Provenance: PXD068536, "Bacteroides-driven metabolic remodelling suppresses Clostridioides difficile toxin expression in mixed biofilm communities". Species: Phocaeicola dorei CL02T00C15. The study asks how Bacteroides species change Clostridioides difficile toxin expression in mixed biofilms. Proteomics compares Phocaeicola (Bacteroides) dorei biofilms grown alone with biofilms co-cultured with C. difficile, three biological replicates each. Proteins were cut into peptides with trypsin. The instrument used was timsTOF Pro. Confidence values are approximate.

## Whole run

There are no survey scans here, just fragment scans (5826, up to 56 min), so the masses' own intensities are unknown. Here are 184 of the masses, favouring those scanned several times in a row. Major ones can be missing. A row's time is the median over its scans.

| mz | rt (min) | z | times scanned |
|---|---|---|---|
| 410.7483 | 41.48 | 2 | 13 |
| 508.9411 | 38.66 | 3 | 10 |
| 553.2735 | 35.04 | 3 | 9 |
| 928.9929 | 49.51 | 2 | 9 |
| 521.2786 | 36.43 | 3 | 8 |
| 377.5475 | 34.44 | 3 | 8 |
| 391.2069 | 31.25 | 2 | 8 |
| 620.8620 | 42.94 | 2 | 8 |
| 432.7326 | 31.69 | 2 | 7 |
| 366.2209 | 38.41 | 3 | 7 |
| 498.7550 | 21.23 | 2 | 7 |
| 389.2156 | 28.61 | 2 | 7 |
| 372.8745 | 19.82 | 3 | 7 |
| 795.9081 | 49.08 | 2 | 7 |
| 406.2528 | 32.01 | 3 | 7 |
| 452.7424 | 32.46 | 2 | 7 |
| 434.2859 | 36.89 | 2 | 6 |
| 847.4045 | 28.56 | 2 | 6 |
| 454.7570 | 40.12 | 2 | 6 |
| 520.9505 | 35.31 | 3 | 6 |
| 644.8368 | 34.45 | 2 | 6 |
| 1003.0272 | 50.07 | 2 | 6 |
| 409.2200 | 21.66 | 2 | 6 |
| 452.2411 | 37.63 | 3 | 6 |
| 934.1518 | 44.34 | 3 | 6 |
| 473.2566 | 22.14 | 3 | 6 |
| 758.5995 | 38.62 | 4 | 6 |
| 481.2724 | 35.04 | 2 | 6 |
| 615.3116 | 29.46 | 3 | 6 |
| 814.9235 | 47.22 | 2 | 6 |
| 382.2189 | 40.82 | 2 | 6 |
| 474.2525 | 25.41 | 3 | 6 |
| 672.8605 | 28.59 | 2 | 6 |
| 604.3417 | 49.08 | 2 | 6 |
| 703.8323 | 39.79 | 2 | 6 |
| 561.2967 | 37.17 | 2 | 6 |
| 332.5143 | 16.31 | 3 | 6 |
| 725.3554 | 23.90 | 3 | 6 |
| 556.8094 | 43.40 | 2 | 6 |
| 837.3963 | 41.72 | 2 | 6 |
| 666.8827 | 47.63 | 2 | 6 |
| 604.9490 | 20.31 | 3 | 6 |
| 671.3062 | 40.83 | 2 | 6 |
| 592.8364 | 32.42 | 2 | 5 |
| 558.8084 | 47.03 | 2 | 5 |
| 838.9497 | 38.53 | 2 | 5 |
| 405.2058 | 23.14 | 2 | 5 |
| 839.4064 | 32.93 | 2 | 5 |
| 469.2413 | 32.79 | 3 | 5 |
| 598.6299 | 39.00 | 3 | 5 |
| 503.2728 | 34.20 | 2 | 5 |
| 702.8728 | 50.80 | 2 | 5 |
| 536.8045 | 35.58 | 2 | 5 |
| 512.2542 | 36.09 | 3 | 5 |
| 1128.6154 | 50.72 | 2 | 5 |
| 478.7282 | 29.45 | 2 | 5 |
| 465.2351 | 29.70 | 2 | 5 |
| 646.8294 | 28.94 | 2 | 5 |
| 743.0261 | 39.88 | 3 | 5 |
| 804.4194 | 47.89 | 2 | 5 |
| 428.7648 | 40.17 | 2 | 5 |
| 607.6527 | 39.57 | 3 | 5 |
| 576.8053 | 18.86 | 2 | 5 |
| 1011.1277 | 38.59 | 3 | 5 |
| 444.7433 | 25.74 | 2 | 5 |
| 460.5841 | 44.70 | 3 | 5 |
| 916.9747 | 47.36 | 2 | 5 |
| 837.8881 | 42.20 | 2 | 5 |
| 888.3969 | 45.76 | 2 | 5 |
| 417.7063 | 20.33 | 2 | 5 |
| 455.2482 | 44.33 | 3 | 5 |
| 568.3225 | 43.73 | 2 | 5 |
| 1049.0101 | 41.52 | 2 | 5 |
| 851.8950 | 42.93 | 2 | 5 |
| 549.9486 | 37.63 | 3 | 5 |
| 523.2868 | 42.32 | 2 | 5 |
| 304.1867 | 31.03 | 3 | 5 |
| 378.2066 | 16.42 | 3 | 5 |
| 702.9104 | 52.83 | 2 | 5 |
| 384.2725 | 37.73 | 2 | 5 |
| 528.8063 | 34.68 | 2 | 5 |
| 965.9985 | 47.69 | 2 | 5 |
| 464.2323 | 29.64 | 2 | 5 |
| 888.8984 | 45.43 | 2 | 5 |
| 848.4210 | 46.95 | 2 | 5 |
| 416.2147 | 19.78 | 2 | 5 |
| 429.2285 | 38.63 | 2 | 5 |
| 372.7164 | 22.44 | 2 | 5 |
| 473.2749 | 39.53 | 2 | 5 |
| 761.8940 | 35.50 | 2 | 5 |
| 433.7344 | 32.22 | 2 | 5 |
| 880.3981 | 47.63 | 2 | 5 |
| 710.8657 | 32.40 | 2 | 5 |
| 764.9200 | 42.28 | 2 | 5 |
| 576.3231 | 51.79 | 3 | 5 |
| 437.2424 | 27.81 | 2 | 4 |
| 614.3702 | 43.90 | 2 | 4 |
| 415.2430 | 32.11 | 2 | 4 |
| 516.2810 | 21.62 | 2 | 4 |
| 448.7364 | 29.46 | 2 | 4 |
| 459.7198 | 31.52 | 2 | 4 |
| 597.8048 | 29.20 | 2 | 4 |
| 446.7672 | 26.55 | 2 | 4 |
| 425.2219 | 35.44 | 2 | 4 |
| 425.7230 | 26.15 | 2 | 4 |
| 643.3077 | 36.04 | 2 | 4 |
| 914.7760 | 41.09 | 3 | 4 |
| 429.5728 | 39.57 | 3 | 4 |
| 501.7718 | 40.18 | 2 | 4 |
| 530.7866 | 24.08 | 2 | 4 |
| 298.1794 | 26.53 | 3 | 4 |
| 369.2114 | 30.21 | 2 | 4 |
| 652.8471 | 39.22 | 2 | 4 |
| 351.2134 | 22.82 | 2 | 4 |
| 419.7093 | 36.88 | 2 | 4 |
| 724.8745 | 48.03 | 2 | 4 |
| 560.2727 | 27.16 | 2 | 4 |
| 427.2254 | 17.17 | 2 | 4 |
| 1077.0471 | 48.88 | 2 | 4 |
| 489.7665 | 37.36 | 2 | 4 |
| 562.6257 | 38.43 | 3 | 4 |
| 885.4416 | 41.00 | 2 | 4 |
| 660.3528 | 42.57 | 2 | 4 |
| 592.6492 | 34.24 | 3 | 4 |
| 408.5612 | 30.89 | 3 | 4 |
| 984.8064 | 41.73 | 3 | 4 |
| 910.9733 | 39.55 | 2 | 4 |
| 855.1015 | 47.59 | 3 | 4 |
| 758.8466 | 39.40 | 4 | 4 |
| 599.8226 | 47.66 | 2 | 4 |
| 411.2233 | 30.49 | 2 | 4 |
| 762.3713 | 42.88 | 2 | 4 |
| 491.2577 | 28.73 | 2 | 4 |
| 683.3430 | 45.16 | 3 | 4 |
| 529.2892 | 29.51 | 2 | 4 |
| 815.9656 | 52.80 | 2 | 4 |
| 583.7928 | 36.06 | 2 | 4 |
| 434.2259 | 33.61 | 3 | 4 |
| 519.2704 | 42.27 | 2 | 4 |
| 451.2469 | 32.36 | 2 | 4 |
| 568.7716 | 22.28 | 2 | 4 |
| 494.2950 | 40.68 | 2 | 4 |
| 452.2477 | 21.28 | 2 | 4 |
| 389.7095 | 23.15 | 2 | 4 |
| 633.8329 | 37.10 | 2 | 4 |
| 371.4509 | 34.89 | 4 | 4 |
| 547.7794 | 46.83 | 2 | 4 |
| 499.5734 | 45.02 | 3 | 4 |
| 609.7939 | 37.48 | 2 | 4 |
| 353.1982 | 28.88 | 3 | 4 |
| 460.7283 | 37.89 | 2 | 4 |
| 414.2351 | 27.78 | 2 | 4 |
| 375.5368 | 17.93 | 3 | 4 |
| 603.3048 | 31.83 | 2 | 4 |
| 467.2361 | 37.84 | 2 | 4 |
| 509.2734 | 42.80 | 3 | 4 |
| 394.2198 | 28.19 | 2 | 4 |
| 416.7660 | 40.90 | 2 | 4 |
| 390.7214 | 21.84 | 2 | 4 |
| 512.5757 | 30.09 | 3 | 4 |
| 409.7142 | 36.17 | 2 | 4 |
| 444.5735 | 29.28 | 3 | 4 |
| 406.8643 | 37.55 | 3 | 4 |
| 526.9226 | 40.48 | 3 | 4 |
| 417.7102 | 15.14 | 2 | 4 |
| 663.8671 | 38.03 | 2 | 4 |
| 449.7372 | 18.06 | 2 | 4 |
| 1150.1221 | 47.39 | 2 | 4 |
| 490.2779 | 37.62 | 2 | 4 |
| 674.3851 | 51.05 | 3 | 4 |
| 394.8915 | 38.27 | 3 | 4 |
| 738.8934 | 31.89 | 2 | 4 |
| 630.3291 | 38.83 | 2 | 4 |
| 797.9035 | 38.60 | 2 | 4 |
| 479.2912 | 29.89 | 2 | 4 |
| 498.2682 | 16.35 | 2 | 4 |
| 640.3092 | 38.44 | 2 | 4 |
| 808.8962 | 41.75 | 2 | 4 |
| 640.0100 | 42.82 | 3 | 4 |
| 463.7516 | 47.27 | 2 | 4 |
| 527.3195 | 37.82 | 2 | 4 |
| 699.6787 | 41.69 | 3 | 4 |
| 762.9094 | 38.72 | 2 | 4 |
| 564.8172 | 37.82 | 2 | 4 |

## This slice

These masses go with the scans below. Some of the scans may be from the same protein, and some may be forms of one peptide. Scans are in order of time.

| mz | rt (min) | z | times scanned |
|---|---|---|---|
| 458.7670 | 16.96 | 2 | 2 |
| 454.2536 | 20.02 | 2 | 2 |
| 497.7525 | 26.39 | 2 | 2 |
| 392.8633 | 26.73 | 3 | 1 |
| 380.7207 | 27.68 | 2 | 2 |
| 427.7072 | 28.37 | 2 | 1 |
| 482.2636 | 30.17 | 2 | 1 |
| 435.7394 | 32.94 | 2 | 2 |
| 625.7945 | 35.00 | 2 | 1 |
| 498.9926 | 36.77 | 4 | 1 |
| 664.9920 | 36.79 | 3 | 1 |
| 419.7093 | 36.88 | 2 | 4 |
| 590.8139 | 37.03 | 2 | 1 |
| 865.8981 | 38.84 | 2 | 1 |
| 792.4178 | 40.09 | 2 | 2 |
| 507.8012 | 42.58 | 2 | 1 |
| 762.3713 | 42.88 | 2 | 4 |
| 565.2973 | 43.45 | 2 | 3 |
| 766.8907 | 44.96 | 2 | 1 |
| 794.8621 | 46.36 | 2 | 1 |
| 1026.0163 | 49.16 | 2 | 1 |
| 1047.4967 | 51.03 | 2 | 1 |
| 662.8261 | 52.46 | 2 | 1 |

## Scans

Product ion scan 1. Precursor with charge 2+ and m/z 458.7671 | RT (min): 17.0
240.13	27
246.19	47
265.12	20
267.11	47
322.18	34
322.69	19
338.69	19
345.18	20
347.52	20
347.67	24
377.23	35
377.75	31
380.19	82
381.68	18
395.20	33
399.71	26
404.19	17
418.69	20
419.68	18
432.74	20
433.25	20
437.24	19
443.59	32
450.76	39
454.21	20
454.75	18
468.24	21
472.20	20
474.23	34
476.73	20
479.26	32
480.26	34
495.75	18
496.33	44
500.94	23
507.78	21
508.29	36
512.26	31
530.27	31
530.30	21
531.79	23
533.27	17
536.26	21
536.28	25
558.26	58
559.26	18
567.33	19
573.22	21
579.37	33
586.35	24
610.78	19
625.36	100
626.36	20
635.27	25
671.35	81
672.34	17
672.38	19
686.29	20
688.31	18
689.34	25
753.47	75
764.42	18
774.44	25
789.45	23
What each peak is: 246.19: y2+ | 496.33: y4+ | 625.36: y5+ | 753.47: y6+ | 377.23: y6++ | 558.26: b4+ | 671.35: b5+ | 530.27: a4+ | 479.26: int EHIV | 508.29: int KEHI
Match: YKEHIVK
Certainty: 0.95
Source protein: M13 family metallopeptidase (QNN11_06735, A0AA95HMT6)

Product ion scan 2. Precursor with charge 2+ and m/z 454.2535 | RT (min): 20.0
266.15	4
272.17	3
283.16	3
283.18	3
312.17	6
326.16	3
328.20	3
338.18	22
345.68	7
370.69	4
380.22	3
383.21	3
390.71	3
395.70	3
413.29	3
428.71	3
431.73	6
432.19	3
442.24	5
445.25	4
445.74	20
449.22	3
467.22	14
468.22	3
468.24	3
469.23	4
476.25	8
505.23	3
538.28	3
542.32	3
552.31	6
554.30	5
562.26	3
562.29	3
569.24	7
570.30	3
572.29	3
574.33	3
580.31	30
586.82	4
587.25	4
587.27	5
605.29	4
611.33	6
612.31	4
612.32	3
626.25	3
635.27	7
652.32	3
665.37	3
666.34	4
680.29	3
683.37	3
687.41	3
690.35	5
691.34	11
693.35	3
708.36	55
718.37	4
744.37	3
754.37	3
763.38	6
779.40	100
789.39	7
What each peak is: 338.18: y2+ | 467.22: y3+ | 580.31: y4+ | 708.36: y5+ | 779.40: y6+ | 328.20: b3+ | 690.35: y5-H2O+ | 691.34: y5-NH3+ | 345.68: y5-H2O++ | 552.31: b5-H2O+ | 445.25: prec-H2O++ | 445.74: prec-NH3++
Match: KAQLEYR
Certainty: 0.99
Source protein: Uncharacterized protein (FSA04_08320, A0A5C6L8H9)

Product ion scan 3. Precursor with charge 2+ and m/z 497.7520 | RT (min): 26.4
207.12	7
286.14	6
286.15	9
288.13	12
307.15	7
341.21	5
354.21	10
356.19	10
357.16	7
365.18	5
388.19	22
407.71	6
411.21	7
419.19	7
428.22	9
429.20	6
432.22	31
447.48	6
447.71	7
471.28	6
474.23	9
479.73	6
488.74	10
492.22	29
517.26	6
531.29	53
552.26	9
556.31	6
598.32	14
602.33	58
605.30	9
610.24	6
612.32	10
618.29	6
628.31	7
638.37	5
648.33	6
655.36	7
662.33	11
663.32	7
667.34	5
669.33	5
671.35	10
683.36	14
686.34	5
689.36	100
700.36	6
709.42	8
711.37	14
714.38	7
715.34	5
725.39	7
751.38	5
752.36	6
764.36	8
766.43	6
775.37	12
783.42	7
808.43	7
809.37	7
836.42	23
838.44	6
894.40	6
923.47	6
What each peak is: 432.22: y3+ | 531.29: y4+ | 602.33: y5+ | 689.36: y6+ | 836.42: y7+ | 923.47: y8+ | 286.15: y2-NH3+ | 671.35: y6-H2O+ | 288.13: b3-H2O+ | 488.74: prec-H2O++
Match: ASFSAVEQR
Certainty: 0.99
Source protein: M13 family metallopeptidase (QNN11_06735, A0AA95HMT6)

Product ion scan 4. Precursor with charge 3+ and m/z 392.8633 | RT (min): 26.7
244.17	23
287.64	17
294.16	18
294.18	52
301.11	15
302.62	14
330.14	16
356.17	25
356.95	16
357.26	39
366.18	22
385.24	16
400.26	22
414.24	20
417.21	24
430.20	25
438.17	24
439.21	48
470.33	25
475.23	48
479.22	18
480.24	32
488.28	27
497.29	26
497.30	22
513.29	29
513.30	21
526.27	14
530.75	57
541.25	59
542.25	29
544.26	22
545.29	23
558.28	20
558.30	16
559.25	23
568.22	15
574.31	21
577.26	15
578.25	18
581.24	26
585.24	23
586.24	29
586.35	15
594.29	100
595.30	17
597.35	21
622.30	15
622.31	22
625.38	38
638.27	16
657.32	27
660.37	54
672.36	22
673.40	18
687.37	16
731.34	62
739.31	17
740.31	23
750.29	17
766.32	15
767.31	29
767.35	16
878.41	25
What each peak is: 294.18: y2+ | 480.24: y4+ | 594.29: y5+ | 731.34: y6+ | 366.18: y6++ | 878.41: y7+ | 475.23: y8++ | 577.26: y5-NH3+ | 530.75: y9-NH3++ | 301.11: int NGE | 356.17: int AFH | 438.17: int HNGE
Match: VQAFHNGEFK
Certainty: 0.99
Source protein: Alkyl hydroperoxide reductase C (ahpC, A0A076IYD0)

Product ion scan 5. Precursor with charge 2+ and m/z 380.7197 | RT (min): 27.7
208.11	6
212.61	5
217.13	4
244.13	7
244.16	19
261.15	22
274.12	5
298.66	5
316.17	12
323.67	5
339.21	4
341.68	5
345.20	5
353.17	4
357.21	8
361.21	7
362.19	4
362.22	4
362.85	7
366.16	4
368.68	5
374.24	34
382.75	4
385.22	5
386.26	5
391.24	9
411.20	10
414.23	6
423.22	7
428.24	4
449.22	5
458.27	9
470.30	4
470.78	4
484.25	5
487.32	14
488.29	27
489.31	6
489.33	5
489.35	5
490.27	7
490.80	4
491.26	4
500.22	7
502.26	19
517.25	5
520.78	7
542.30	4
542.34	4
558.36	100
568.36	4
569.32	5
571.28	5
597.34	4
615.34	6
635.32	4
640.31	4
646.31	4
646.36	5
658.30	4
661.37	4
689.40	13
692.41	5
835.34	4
What each peak is: 261.15: y2+ | 374.24: y3+ | 487.32: y4+ | 244.16: y4++ | 558.36: y5+ | 689.40: y6+ | 345.20: y6++ | 274.12: b3+ | 244.13: y2-NH3+ | 357.21: y3-NH3+ | 470.30: y4-NH3+ | 316.17: int MAI
Match: AMAIINK
Certainty: 0.90
Source protein: Uncharacterized protein (FSA04_08320, A0A5C6L8H9)

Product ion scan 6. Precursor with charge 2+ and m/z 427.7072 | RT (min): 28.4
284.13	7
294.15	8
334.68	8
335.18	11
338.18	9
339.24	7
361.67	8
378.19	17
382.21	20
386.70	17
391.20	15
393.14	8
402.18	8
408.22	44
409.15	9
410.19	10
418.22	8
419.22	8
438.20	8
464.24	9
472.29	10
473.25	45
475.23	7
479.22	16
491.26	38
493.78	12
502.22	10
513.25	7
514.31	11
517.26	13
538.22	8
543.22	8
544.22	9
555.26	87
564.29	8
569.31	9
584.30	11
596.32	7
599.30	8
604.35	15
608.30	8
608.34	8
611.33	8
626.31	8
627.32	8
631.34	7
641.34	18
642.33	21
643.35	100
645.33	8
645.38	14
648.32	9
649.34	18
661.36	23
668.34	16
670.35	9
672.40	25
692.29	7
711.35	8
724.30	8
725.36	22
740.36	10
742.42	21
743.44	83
What each peak is: 408.22: y3+ | 555.26: y4+ | 668.34: y5+ | 334.68: y5++ | 725.36: y6+ | 391.20: y3-NH3+ | 491.26: y4-CH4SO+ | 538.22: y4-NH3+ | 604.35: y5-CH4SO+ | 661.36: y6-CH4SO+ | 543.22: b5-H2O+
Match: EGLM[Oxidation]NFK
Certainty: 0.98
Source protein: Uncharacterized protein (FSA04_08320, A0A5C6L8H9)

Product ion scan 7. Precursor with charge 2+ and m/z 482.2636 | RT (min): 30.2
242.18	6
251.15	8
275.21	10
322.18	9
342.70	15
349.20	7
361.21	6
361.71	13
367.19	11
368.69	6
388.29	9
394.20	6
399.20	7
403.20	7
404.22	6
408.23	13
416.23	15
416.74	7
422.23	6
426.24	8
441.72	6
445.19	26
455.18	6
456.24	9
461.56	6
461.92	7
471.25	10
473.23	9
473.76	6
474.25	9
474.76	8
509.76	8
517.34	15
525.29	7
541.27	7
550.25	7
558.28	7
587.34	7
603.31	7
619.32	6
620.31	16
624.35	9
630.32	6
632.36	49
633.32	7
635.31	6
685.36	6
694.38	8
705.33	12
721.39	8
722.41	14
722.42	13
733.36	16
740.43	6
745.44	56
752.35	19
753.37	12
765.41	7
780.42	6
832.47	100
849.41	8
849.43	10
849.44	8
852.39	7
What each peak is: 275.21: y2+ | 388.29: y3+ | 517.34: y4+ | 632.36: y5+ | 745.44: y6+ | 832.47: y7+ | 416.74: y7++ | 408.23: y7-NH3++ | 445.19: int SLDE
Match: MSLDELKK
Certainty: 0.99
Source protein: M13 family metallopeptidase (QNN11_06735, A0AA95HMT6)

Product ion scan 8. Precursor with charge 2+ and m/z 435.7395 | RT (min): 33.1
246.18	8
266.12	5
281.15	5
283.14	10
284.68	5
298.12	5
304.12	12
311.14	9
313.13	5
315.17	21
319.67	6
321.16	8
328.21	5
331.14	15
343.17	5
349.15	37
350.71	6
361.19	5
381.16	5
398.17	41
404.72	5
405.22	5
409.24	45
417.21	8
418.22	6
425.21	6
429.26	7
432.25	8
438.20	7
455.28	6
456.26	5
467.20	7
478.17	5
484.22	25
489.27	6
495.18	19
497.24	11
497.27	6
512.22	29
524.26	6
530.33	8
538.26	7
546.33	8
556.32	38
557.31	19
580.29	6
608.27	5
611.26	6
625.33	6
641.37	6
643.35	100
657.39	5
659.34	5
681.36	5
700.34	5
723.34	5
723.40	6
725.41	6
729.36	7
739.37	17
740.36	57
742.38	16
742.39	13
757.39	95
What each peak is: 246.18: y2+ | 409.24: y3+ | 556.32: y4+ | 643.35: y5+ | 757.39: y6+ | 315.17: b3+ | 625.33: y5-H2O+ | 739.37: y6-H2O+ | 740.36: y6-NH3+ | 608.27: b5-NH3+ | 283.14: int FY-CO | 311.14: int FY | 331.14: int NSF-H2O | 349.15: int NSF | 398.17: int SFY | 497.24: int SFYV | 512.22: int NSFY
Match: LNSFYVK
Certainty: 0.98
Source protein: M13 family metallopeptidase (QNN11_06735, A0AA95HMT6)

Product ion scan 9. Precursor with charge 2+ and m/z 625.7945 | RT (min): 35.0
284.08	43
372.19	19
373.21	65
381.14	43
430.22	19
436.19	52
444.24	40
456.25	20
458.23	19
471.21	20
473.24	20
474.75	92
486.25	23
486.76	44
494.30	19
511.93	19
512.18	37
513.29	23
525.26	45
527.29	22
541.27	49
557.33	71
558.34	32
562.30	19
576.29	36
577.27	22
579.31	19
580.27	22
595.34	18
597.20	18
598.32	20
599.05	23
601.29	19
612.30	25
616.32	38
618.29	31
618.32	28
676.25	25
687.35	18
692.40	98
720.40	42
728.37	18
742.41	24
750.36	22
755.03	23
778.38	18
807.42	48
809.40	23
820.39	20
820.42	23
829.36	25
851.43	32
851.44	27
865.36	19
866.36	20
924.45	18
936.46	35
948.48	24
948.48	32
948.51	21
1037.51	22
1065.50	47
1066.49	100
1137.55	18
What each peak is: 373.21: y3+ | 444.24: y4+ | 557.33: y5+ | 720.40: y6+ | 851.43: y7+ | 948.48: y8+ | 474.75: y8++ | 284.08: b3-H2O+ | 381.14: b4-H2O+ | 512.18: b5-H2O+
Match: EGDPMYLAPEK with an M+1 precursor
Certainty: 0.99
Source protein: M13 family metallopeptidase (QNN11_06735, A0AA95HMT6)

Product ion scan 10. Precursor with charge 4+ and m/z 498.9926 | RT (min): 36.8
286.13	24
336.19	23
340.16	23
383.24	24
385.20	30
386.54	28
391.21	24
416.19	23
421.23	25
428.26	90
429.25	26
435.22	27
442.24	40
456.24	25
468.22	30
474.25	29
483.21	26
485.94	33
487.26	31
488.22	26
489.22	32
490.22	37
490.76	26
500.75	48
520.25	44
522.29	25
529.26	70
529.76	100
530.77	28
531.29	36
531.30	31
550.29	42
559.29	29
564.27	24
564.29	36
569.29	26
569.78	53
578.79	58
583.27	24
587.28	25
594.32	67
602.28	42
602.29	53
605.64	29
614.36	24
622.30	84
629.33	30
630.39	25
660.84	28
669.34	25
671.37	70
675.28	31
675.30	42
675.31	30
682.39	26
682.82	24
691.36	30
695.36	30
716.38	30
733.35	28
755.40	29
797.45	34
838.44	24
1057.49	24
What each peak is: 383.24: y3+ | 435.22: y7++ | 1057.49: y9+ | 529.26: y9++ | 578.79: y10++ | 622.30: y11++ | 488.22: b5+ | 587.28: b6+ | 520.25: y9-H2O++ | 569.78: y10-H2O++ | 559.29: a6+
Match: AMGVEVYSVSTDSHFVHK
Certainty: 0.90
Source protein: Alkyl hydroperoxide reductase C (ahpC, A0A076IYD0)

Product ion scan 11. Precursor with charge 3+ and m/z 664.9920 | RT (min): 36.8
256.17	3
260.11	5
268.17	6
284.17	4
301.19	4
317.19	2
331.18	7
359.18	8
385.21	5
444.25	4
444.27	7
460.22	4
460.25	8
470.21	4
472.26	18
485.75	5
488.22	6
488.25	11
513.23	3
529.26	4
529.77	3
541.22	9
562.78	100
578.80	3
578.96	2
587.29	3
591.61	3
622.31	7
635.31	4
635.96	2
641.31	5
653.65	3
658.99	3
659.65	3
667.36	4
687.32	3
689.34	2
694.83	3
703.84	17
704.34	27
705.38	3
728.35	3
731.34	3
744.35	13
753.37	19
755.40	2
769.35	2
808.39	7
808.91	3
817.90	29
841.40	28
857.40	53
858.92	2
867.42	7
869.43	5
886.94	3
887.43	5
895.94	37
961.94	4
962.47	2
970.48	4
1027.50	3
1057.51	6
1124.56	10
Same neutral mass as scan 10, at another charge and at about the same time. Recurring here: that scan's b5+, b6+, y9+, y9++ and y11++.
What each peak is: 284.17: y2+ | 667.36: y5+ | 869.43: y7+ | 970.48: y8+ | 485.75: y8++ | 1057.51: y9+ | 529.26: y9++ | 622.31: y11++ | 703.84: y12++ | 753.37: y13++ | 817.90: y14++ | 867.42: y15++ | 895.94: y16++ | 641.31: y17+++ | 260.11: b3+ | 359.18: b4+ | 488.22: b5+ | 587.29: b6+ | 694.83: y12-H2O++ | 858.92: y15-NH3++ | 886.94: y16-H2O++ | 887.43: y16-NH3++ | 470.21: b5-H2O+ | 331.18: a4+ | 460.22: a5+ | 658.99: prec-H2O+++ | 385.21: int GVEV | 704.34: y12++ iso1
Match: AMGVEVYSVSTDSHFVHK
Certainty: 0.99
Source protein: Alkyl hydroperoxide reductase C (ahpC, A0A076IYD0)

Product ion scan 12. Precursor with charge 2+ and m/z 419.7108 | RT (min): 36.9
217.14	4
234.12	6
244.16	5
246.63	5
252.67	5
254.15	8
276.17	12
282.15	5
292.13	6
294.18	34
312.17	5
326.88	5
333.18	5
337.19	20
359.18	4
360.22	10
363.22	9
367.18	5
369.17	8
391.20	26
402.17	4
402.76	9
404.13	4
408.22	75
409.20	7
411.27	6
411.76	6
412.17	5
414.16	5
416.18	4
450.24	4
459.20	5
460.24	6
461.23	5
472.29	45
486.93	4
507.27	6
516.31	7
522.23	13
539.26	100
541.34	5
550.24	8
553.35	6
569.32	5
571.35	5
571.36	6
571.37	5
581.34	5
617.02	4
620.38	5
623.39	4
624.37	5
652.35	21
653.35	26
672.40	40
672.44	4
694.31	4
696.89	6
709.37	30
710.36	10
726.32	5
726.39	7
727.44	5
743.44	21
Compared with scan 6, the neutral mass is about 15.99 Da lighter. The peaks in common include scan 6's y3+. Moved by the same mass: that scan's y4+ to 539.26, y5+ to 652.35, y6+ to 709.37.
What each peak is: 294.18: y2+ | 408.22: y3+ | 539.26: y4+ | 652.35: y5+ | 709.37: y6+ | 276.17: y2-H2O+ | 391.20: y3-NH3+ | 522.23: y4-NH3+ | 282.15: b3-H2O+
Match: EGLMNFK
Certainty: 0.99
Source protein: Uncharacterized protein (FSA04_08320, A0A5C6L8H9)

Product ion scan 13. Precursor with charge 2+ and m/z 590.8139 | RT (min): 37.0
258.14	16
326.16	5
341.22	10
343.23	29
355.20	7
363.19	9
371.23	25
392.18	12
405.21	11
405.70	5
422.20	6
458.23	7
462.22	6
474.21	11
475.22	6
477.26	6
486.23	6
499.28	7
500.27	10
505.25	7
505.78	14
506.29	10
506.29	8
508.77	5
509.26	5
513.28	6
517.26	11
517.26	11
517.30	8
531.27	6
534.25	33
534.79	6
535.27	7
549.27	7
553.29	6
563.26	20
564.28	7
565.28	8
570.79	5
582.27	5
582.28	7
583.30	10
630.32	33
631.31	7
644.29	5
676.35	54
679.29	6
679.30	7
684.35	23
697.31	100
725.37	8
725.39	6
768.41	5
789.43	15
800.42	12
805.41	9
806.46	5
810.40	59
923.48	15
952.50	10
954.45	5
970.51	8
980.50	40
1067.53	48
What each peak is: 462.22: y4+ | 563.26: y5+ | 676.35: y6+ | 789.43: y7+ | 952.50: y8+ | 1067.53: y9+ | 392.18: b3+ | 258.14: y2-H2O+
Match: IDYIITEGEK
Certainty: 0.90
Source protein: D-alanine--D-alanine ligase (ddl, A0A858XS47)

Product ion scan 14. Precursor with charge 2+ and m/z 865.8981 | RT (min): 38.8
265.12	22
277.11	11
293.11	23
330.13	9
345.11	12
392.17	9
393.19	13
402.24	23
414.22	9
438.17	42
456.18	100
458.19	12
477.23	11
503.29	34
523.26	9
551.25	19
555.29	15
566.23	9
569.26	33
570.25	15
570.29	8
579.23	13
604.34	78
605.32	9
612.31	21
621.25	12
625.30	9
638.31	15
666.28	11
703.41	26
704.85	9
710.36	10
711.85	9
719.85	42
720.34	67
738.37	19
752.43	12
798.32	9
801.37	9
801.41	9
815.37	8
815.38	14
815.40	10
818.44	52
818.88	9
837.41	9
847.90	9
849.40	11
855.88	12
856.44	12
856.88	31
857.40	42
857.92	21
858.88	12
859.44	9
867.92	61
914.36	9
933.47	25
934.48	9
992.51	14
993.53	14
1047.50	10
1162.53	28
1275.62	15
What each peak is: 402.24: y3+ | 503.29: y4+ | 604.34: y5+ | 703.41: y6+ | 818.44: y7+ | 933.47: y8+ | 1047.50: y9+ | 1162.53: y10+ | 1275.62: y11+ | 638.31: y11++ | 719.85: y12++ | 801.37: y13++ | 293.11: b2+ | 456.18: b3+ | 569.26: b4+ | 798.32: b6+ | 801.41: y7-NH3+ | 438.17: b3-H2O+ | 551.25: b4-H2O+ | 666.28: b5-H2O+ | 265.12: a2+ | 856.88: prec-H2O++ | 458.19: int LDND | 720.34: y12++ iso1
Match: EYYLDNDDVTTNIR
Certainty: 0.99
Source protein: M13 family metallopeptidase (QNN11_06735, A0AA95HMT6)

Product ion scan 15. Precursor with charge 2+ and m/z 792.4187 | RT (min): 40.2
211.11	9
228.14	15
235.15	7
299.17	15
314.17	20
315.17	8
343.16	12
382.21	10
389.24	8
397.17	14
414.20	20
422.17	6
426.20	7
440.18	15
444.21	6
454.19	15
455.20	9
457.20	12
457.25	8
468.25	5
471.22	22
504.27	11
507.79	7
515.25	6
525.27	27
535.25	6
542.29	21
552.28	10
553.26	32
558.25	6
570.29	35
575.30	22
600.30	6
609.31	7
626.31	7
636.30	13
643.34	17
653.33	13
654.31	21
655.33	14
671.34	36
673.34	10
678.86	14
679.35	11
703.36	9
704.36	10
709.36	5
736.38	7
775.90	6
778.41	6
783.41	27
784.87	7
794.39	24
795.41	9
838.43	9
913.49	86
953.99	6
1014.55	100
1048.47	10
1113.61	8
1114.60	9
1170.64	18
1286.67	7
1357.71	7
What each peak is: 389.24: y3+ | 504.27: y4+ | 575.30: y5+ | 703.36: y6+ | 913.49: y8+ | 457.25: y8++ | 1014.55: y9+ | 1113.61: y10+ | 1170.64: y11+ | 643.34: y12++ | 678.86: y13++ | 228.14: b2+ | 299.17: b3+ | 414.20: b4+ | 471.22: b5+ | 570.29: b6+ | 671.34: b7+ | 211.11: b2-NH3+ | 397.17: b4-NH3+ | 454.19: b5-NH3+ | 552.28: b6-H2O+ | 553.26: b6-NH3+ | 653.33: b7-H2O+ | 654.31: b7-NH3+ | 542.29: a6+ | 783.41: prec-H2O++ | 343.16: int ADGV | 525.27: int PIQAD
Match: LNADGVTPIQADLEK
Certainty: 0.98
Source protein: M13 family metallopeptidase (QNN11_06735, A0AA95HMT6)

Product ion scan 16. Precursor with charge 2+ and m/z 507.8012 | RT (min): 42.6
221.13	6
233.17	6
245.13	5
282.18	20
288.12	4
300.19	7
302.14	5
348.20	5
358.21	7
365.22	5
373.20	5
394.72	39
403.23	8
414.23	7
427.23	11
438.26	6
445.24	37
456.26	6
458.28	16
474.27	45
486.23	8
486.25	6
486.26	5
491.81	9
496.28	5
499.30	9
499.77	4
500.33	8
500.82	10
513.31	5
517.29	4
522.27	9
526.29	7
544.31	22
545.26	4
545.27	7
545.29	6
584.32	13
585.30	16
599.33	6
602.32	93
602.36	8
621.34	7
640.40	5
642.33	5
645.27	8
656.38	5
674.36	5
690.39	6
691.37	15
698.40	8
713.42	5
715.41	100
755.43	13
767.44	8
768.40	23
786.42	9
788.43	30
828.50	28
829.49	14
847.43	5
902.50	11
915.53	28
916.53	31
What each peak is: 403.23: y3+ | 474.27: y4+ | 602.32: y5+ | 715.41: y6+ | 358.21: y6++ | 828.50: y7+ | 915.53: y8+ | 300.19: b3+ | 456.26: y4-H2O+ | 584.32: y5-H2O+ | 585.30: y5-NH3+ | 282.18: b3-H2O+ | 916.53: y8+ iso1
Match: VSIIQAIDR
Certainty: 0.99
Source protein: DNA helicase RecQ (recQ, A0A5C6KYY2)

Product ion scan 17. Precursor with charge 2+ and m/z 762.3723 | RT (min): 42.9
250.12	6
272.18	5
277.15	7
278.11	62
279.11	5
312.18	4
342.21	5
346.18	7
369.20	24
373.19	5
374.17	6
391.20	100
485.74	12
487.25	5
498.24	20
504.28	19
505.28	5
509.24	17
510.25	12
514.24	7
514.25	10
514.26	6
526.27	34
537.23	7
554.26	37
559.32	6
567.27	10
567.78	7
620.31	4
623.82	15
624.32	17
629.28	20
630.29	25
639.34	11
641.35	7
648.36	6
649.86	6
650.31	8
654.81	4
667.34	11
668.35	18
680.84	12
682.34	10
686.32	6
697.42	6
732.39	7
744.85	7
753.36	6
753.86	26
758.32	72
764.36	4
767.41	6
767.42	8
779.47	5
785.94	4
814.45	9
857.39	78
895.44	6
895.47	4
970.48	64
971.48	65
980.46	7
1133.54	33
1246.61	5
What each peak is: 312.18: y2+ | 369.20: y3+ | 498.24: y4+ | 629.28: y5+ | 758.32: y6+ | 857.39: y7+ | 970.48: y8+ | 485.74: y8++ | 1133.54: y9+ | 567.27: y9++ | 1246.61: y10+ | 623.82: y10++ | 680.84: y11++ | 278.11: b2+ | 391.20: b3+ | 554.26: b4+ | 667.34: b5+ | 895.47: b7+ | 373.19: b3-H2O+ | 374.17: b3-NH3+ | 537.23: b4-NH3+ | 650.31: b5-NH3+ | 250.12: a2+ | 526.27: a4+ | 753.36: prec-H2O++ | 753.86: prec-NH3++ | 277.15: int LY | 504.28: int NLYI | 624.32: y10++ iso1 | 971.48: y8+ iso1
Match: YNLYIVEMEGHR
Certainty: 0.99
Source protein: D-alanine--D-alanine ligase (ddl, A0A858XS47)

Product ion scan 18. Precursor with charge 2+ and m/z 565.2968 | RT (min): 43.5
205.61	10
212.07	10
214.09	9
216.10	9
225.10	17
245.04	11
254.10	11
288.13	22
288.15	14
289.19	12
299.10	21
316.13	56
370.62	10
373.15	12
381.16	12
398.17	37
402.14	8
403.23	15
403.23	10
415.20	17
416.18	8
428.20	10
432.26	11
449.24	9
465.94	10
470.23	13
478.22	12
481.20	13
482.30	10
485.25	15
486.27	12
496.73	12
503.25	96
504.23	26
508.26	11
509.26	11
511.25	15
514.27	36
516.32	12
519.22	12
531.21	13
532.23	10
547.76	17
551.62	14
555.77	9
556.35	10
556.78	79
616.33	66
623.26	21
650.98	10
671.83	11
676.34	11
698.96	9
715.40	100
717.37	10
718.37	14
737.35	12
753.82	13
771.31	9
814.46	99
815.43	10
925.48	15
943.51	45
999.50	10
What each peak is: 503.25: y5+ | 616.33: y6+ | 715.40: y7+ | 814.46: y8+ | 943.51: y9+ | 316.13: b2+ | 415.20: b3+ | 514.27: b4+ | 925.48: y9-H2O+ | 288.13: a2+ | 486.27: a4+ | 556.78: prec-NH3++
Match: WEVVLPDGSK
Certainty: 0.99
Source protein: D-alanine--D-alanine ligase (ddl, A0A858XS47)

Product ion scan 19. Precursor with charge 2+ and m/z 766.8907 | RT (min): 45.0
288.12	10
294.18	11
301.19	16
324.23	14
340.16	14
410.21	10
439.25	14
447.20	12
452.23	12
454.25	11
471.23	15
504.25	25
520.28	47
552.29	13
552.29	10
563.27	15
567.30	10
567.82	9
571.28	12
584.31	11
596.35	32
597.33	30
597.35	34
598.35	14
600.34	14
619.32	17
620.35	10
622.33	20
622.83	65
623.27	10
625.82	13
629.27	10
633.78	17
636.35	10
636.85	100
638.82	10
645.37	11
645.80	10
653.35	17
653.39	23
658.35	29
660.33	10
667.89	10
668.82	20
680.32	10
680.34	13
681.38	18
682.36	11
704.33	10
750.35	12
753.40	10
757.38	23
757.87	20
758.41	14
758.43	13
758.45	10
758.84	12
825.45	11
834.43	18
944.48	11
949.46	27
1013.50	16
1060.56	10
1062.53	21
What each peak is: 294.18: y2+ | 520.28: y4+ | 834.43: y7+ | 949.46: y8+ | 1062.53: y9+ | 636.85: y11++ | 471.23: b4+ | 584.31: b5+ | 1013.50: b9+ | 757.87: prec-H2O++ | 324.23: int PII
Match: MEPIIN[Deamidated]SQVPEFK
Certainty: 0.99
Source protein: Alkyl hydroperoxide reductase C (ahpC, A0A076IYD0)

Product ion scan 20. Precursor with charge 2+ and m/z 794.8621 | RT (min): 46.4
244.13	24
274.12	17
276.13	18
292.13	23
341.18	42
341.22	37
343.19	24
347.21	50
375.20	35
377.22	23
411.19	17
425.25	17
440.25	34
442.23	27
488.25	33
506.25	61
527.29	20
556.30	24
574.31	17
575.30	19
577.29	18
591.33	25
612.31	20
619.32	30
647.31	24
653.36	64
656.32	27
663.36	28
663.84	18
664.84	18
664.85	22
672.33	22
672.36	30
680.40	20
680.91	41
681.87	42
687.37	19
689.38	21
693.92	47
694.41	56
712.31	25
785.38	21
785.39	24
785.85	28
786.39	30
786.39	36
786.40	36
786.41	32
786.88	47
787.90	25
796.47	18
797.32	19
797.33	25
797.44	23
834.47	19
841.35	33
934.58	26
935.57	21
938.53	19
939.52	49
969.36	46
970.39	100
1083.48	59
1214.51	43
What each peak is: 712.31: y6+ | 841.35: y7+ | 970.39: y8+ | 1083.48: y9+ | 1214.51: y10+ | 276.13: b3+ | 375.20: b4+ | 506.25: b5+ | 619.32: b6+ | 347.21: a4+ | 591.33: a6+ | 785.85: prec-H2O++
Match: AFGVMIEEDGMAYR
Certainty: 0.90
Source protein: Alkyl hydroperoxide reductase C (ahpC, A0A076IYD0)

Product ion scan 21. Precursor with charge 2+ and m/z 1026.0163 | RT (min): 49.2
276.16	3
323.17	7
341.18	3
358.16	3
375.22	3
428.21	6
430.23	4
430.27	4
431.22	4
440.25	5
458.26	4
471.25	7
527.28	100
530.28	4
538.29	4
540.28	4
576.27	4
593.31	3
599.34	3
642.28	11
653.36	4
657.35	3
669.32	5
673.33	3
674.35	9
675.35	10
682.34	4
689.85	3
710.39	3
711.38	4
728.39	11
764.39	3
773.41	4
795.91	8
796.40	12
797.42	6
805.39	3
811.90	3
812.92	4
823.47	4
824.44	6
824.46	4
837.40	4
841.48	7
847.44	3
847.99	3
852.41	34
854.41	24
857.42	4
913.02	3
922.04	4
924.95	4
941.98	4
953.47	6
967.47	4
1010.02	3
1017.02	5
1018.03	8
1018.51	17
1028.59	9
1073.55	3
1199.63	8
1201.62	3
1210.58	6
What each peak is: 276.16: y2+ | 375.22: y3+ | 538.29: y4+ | 669.32: y5+ | 854.41: y7+ | 953.47: y8+ | 1210.58: y11+ | 458.26: b5+ | 728.39: b8+ | 841.48: b9+ | 341.18: b4-H2O+ | 440.25: b5-H2O+ | 710.39: b8-H2O+ | 711.38: b8-NH3+ | 823.47: b9-H2O+ | 824.46: b9-NH3+ | 430.27: a5+ | 1017.02: prec-H2O++
Match: AVSTVNGVLGEAVGQMYVEK
Certainty: 0.90
Source protein: M13 family metallopeptidase (QNN11_06735, A0AA95HMT6)

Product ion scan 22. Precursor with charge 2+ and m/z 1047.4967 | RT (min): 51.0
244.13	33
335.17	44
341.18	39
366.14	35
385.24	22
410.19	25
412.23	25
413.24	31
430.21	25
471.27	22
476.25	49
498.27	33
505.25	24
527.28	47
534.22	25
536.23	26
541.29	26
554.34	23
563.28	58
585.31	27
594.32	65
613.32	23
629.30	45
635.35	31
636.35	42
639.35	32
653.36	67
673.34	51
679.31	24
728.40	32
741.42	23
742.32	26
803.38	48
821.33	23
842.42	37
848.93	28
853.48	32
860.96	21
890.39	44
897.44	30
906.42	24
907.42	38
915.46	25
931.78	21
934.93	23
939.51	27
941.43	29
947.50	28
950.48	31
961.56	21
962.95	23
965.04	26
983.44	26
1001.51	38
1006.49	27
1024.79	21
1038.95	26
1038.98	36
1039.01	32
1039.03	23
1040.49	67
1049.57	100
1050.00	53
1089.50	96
What each peak is: 629.30: y5+ | 890.39: y7+ | 1089.50: y9+ | 476.25: b5+ | 563.28: b6+ | 906.42: b9+ | 1038.98: prec-NH3++
Match: AAGYLSDDLVAQNFDFYGK
Certainty: 0.90
Source protein: M13 family metallopeptidase (QNN11_06735, A0AA95HMT6)

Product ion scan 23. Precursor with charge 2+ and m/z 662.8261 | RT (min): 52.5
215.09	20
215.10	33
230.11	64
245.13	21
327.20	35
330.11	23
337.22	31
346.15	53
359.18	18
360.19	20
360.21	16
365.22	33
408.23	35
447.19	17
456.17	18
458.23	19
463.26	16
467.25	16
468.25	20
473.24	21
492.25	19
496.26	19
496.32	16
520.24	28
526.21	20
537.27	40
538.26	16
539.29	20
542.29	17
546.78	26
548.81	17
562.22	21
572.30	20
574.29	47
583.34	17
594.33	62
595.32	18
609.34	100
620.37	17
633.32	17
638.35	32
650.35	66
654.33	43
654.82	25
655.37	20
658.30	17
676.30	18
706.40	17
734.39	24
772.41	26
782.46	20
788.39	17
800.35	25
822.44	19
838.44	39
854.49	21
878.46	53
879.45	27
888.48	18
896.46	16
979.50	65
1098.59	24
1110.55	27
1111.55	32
What each peak is: 408.23: y3+ | 537.27: y4+ | 650.35: y5+ | 878.46: y7+ | 979.50: y8+ | 1110.55: y9+ | 215.10: b2+ | 346.15: b3+ | 447.19: b4+ | 562.22: b5+ | 788.39: b7+ | 520.24: y4-NH3+ | 633.32: y5-NH3+ | 546.78: y9-H2O++ | 1111.55: y9+ iso1
Match: DVMTDIIENKF
Certainty: 0.99
Source protein: D-alanine--D-alanine ligase (ddl, A0A858XS47)

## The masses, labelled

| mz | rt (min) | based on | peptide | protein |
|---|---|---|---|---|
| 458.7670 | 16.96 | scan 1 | YKEHIVK | M13 family metallopeptidase (A0AA95HMT6) |
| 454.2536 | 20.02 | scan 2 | KAQLEYR | Uncharacterized protein (A0A5C6L8H9) |
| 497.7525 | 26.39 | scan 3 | ASFSAVEQR | M13 family metallopeptidase (A0AA95HMT6) |
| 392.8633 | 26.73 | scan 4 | VQAFHNGEFK | ahpC |
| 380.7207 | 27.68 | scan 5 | AMAIINK | Uncharacterized protein (A0A5C6L8H9) |
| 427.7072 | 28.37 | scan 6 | EGLM[Oxidation]NFK | Uncharacterized protein (A0A5C6L8H9) |
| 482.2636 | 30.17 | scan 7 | MSLDELKK | M13 family metallopeptidase (A0AA95HMT6) |
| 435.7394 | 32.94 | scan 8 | LNSFYVK | M13 family metallopeptidase (A0AA95HMT6) |
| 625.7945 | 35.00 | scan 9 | EGDPMYLAPEK with an M+1 precursor | M13 family metallopeptidase (A0AA95HMT6) |
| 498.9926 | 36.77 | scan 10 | AMGVEVYSVSTDSHFVHK | ahpC |
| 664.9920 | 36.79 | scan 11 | AMGVEVYSVSTDSHFVHK | ahpC |
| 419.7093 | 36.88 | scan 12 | EGLMNFK | Uncharacterized protein (A0A5C6L8H9) |
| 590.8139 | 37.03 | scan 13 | IDYIITEGEK | ddl |
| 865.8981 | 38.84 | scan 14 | EYYLDNDDVTTNIR | M13 family metallopeptidase (A0AA95HMT6) |
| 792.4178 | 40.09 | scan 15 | LNADGVTPIQADLEK | M13 family metallopeptidase (A0AA95HMT6) |
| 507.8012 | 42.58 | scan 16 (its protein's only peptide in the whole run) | VSIIQAIDR | recQ (rests on one peptide) |
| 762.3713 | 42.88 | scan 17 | YNLYIVEMEGHR | ddl |
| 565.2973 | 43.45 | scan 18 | WEVVLPDGSK | ddl |
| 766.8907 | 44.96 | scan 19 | MEPIIN[Deamidated]SQVPEFK | ahpC |
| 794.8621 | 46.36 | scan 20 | AFGVMIEEDGMAYR | ahpC |
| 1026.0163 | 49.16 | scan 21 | AVSTVNGVLGEAVGQMYVEK | M13 family metallopeptidase (A0AA95HMT6) |
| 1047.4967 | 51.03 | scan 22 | AAGYLSDDLVAQNFDFYGK | M13 family metallopeptidase (A0AA95HMT6) |
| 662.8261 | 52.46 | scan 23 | DVMTDIIENKF | ddl |

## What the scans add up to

- Scans 1, 3, 7, 8, 9, 14, 15, 21 and 22: 9 peptides of M13 family metallopeptidase (QNN11_06735, A0AA95HMT6). These scans cover residues 116-130, 185-198, 201-207, 236-244, 253-260, 317-335, 350-369, 412-418 and 663-673 of its 678 residues.
- Scans 2, 5, 6 and 12: 3 peptides of Uncharacterized protein (FSA04_08320, A0A5C6L8H9). These scans cover residues 50-56, 102-108 and 121-127 of its 228 residues.
- Scans 4, 10, 11, 19 and 20: 4 peptides of Alkyl hydroperoxide reductase C (ahpC, A0A076IYD0). These scans cover residues 1-23, 64-81 and 108-121 of its 188 residues.
- Scans 13, 17, 18 and 23: 4 peptides of D-alanine--D-alanine ligase (ddl, A0A858XS47). These scans cover residues 35-56, 274-283 and 314-324 of its 324 residues.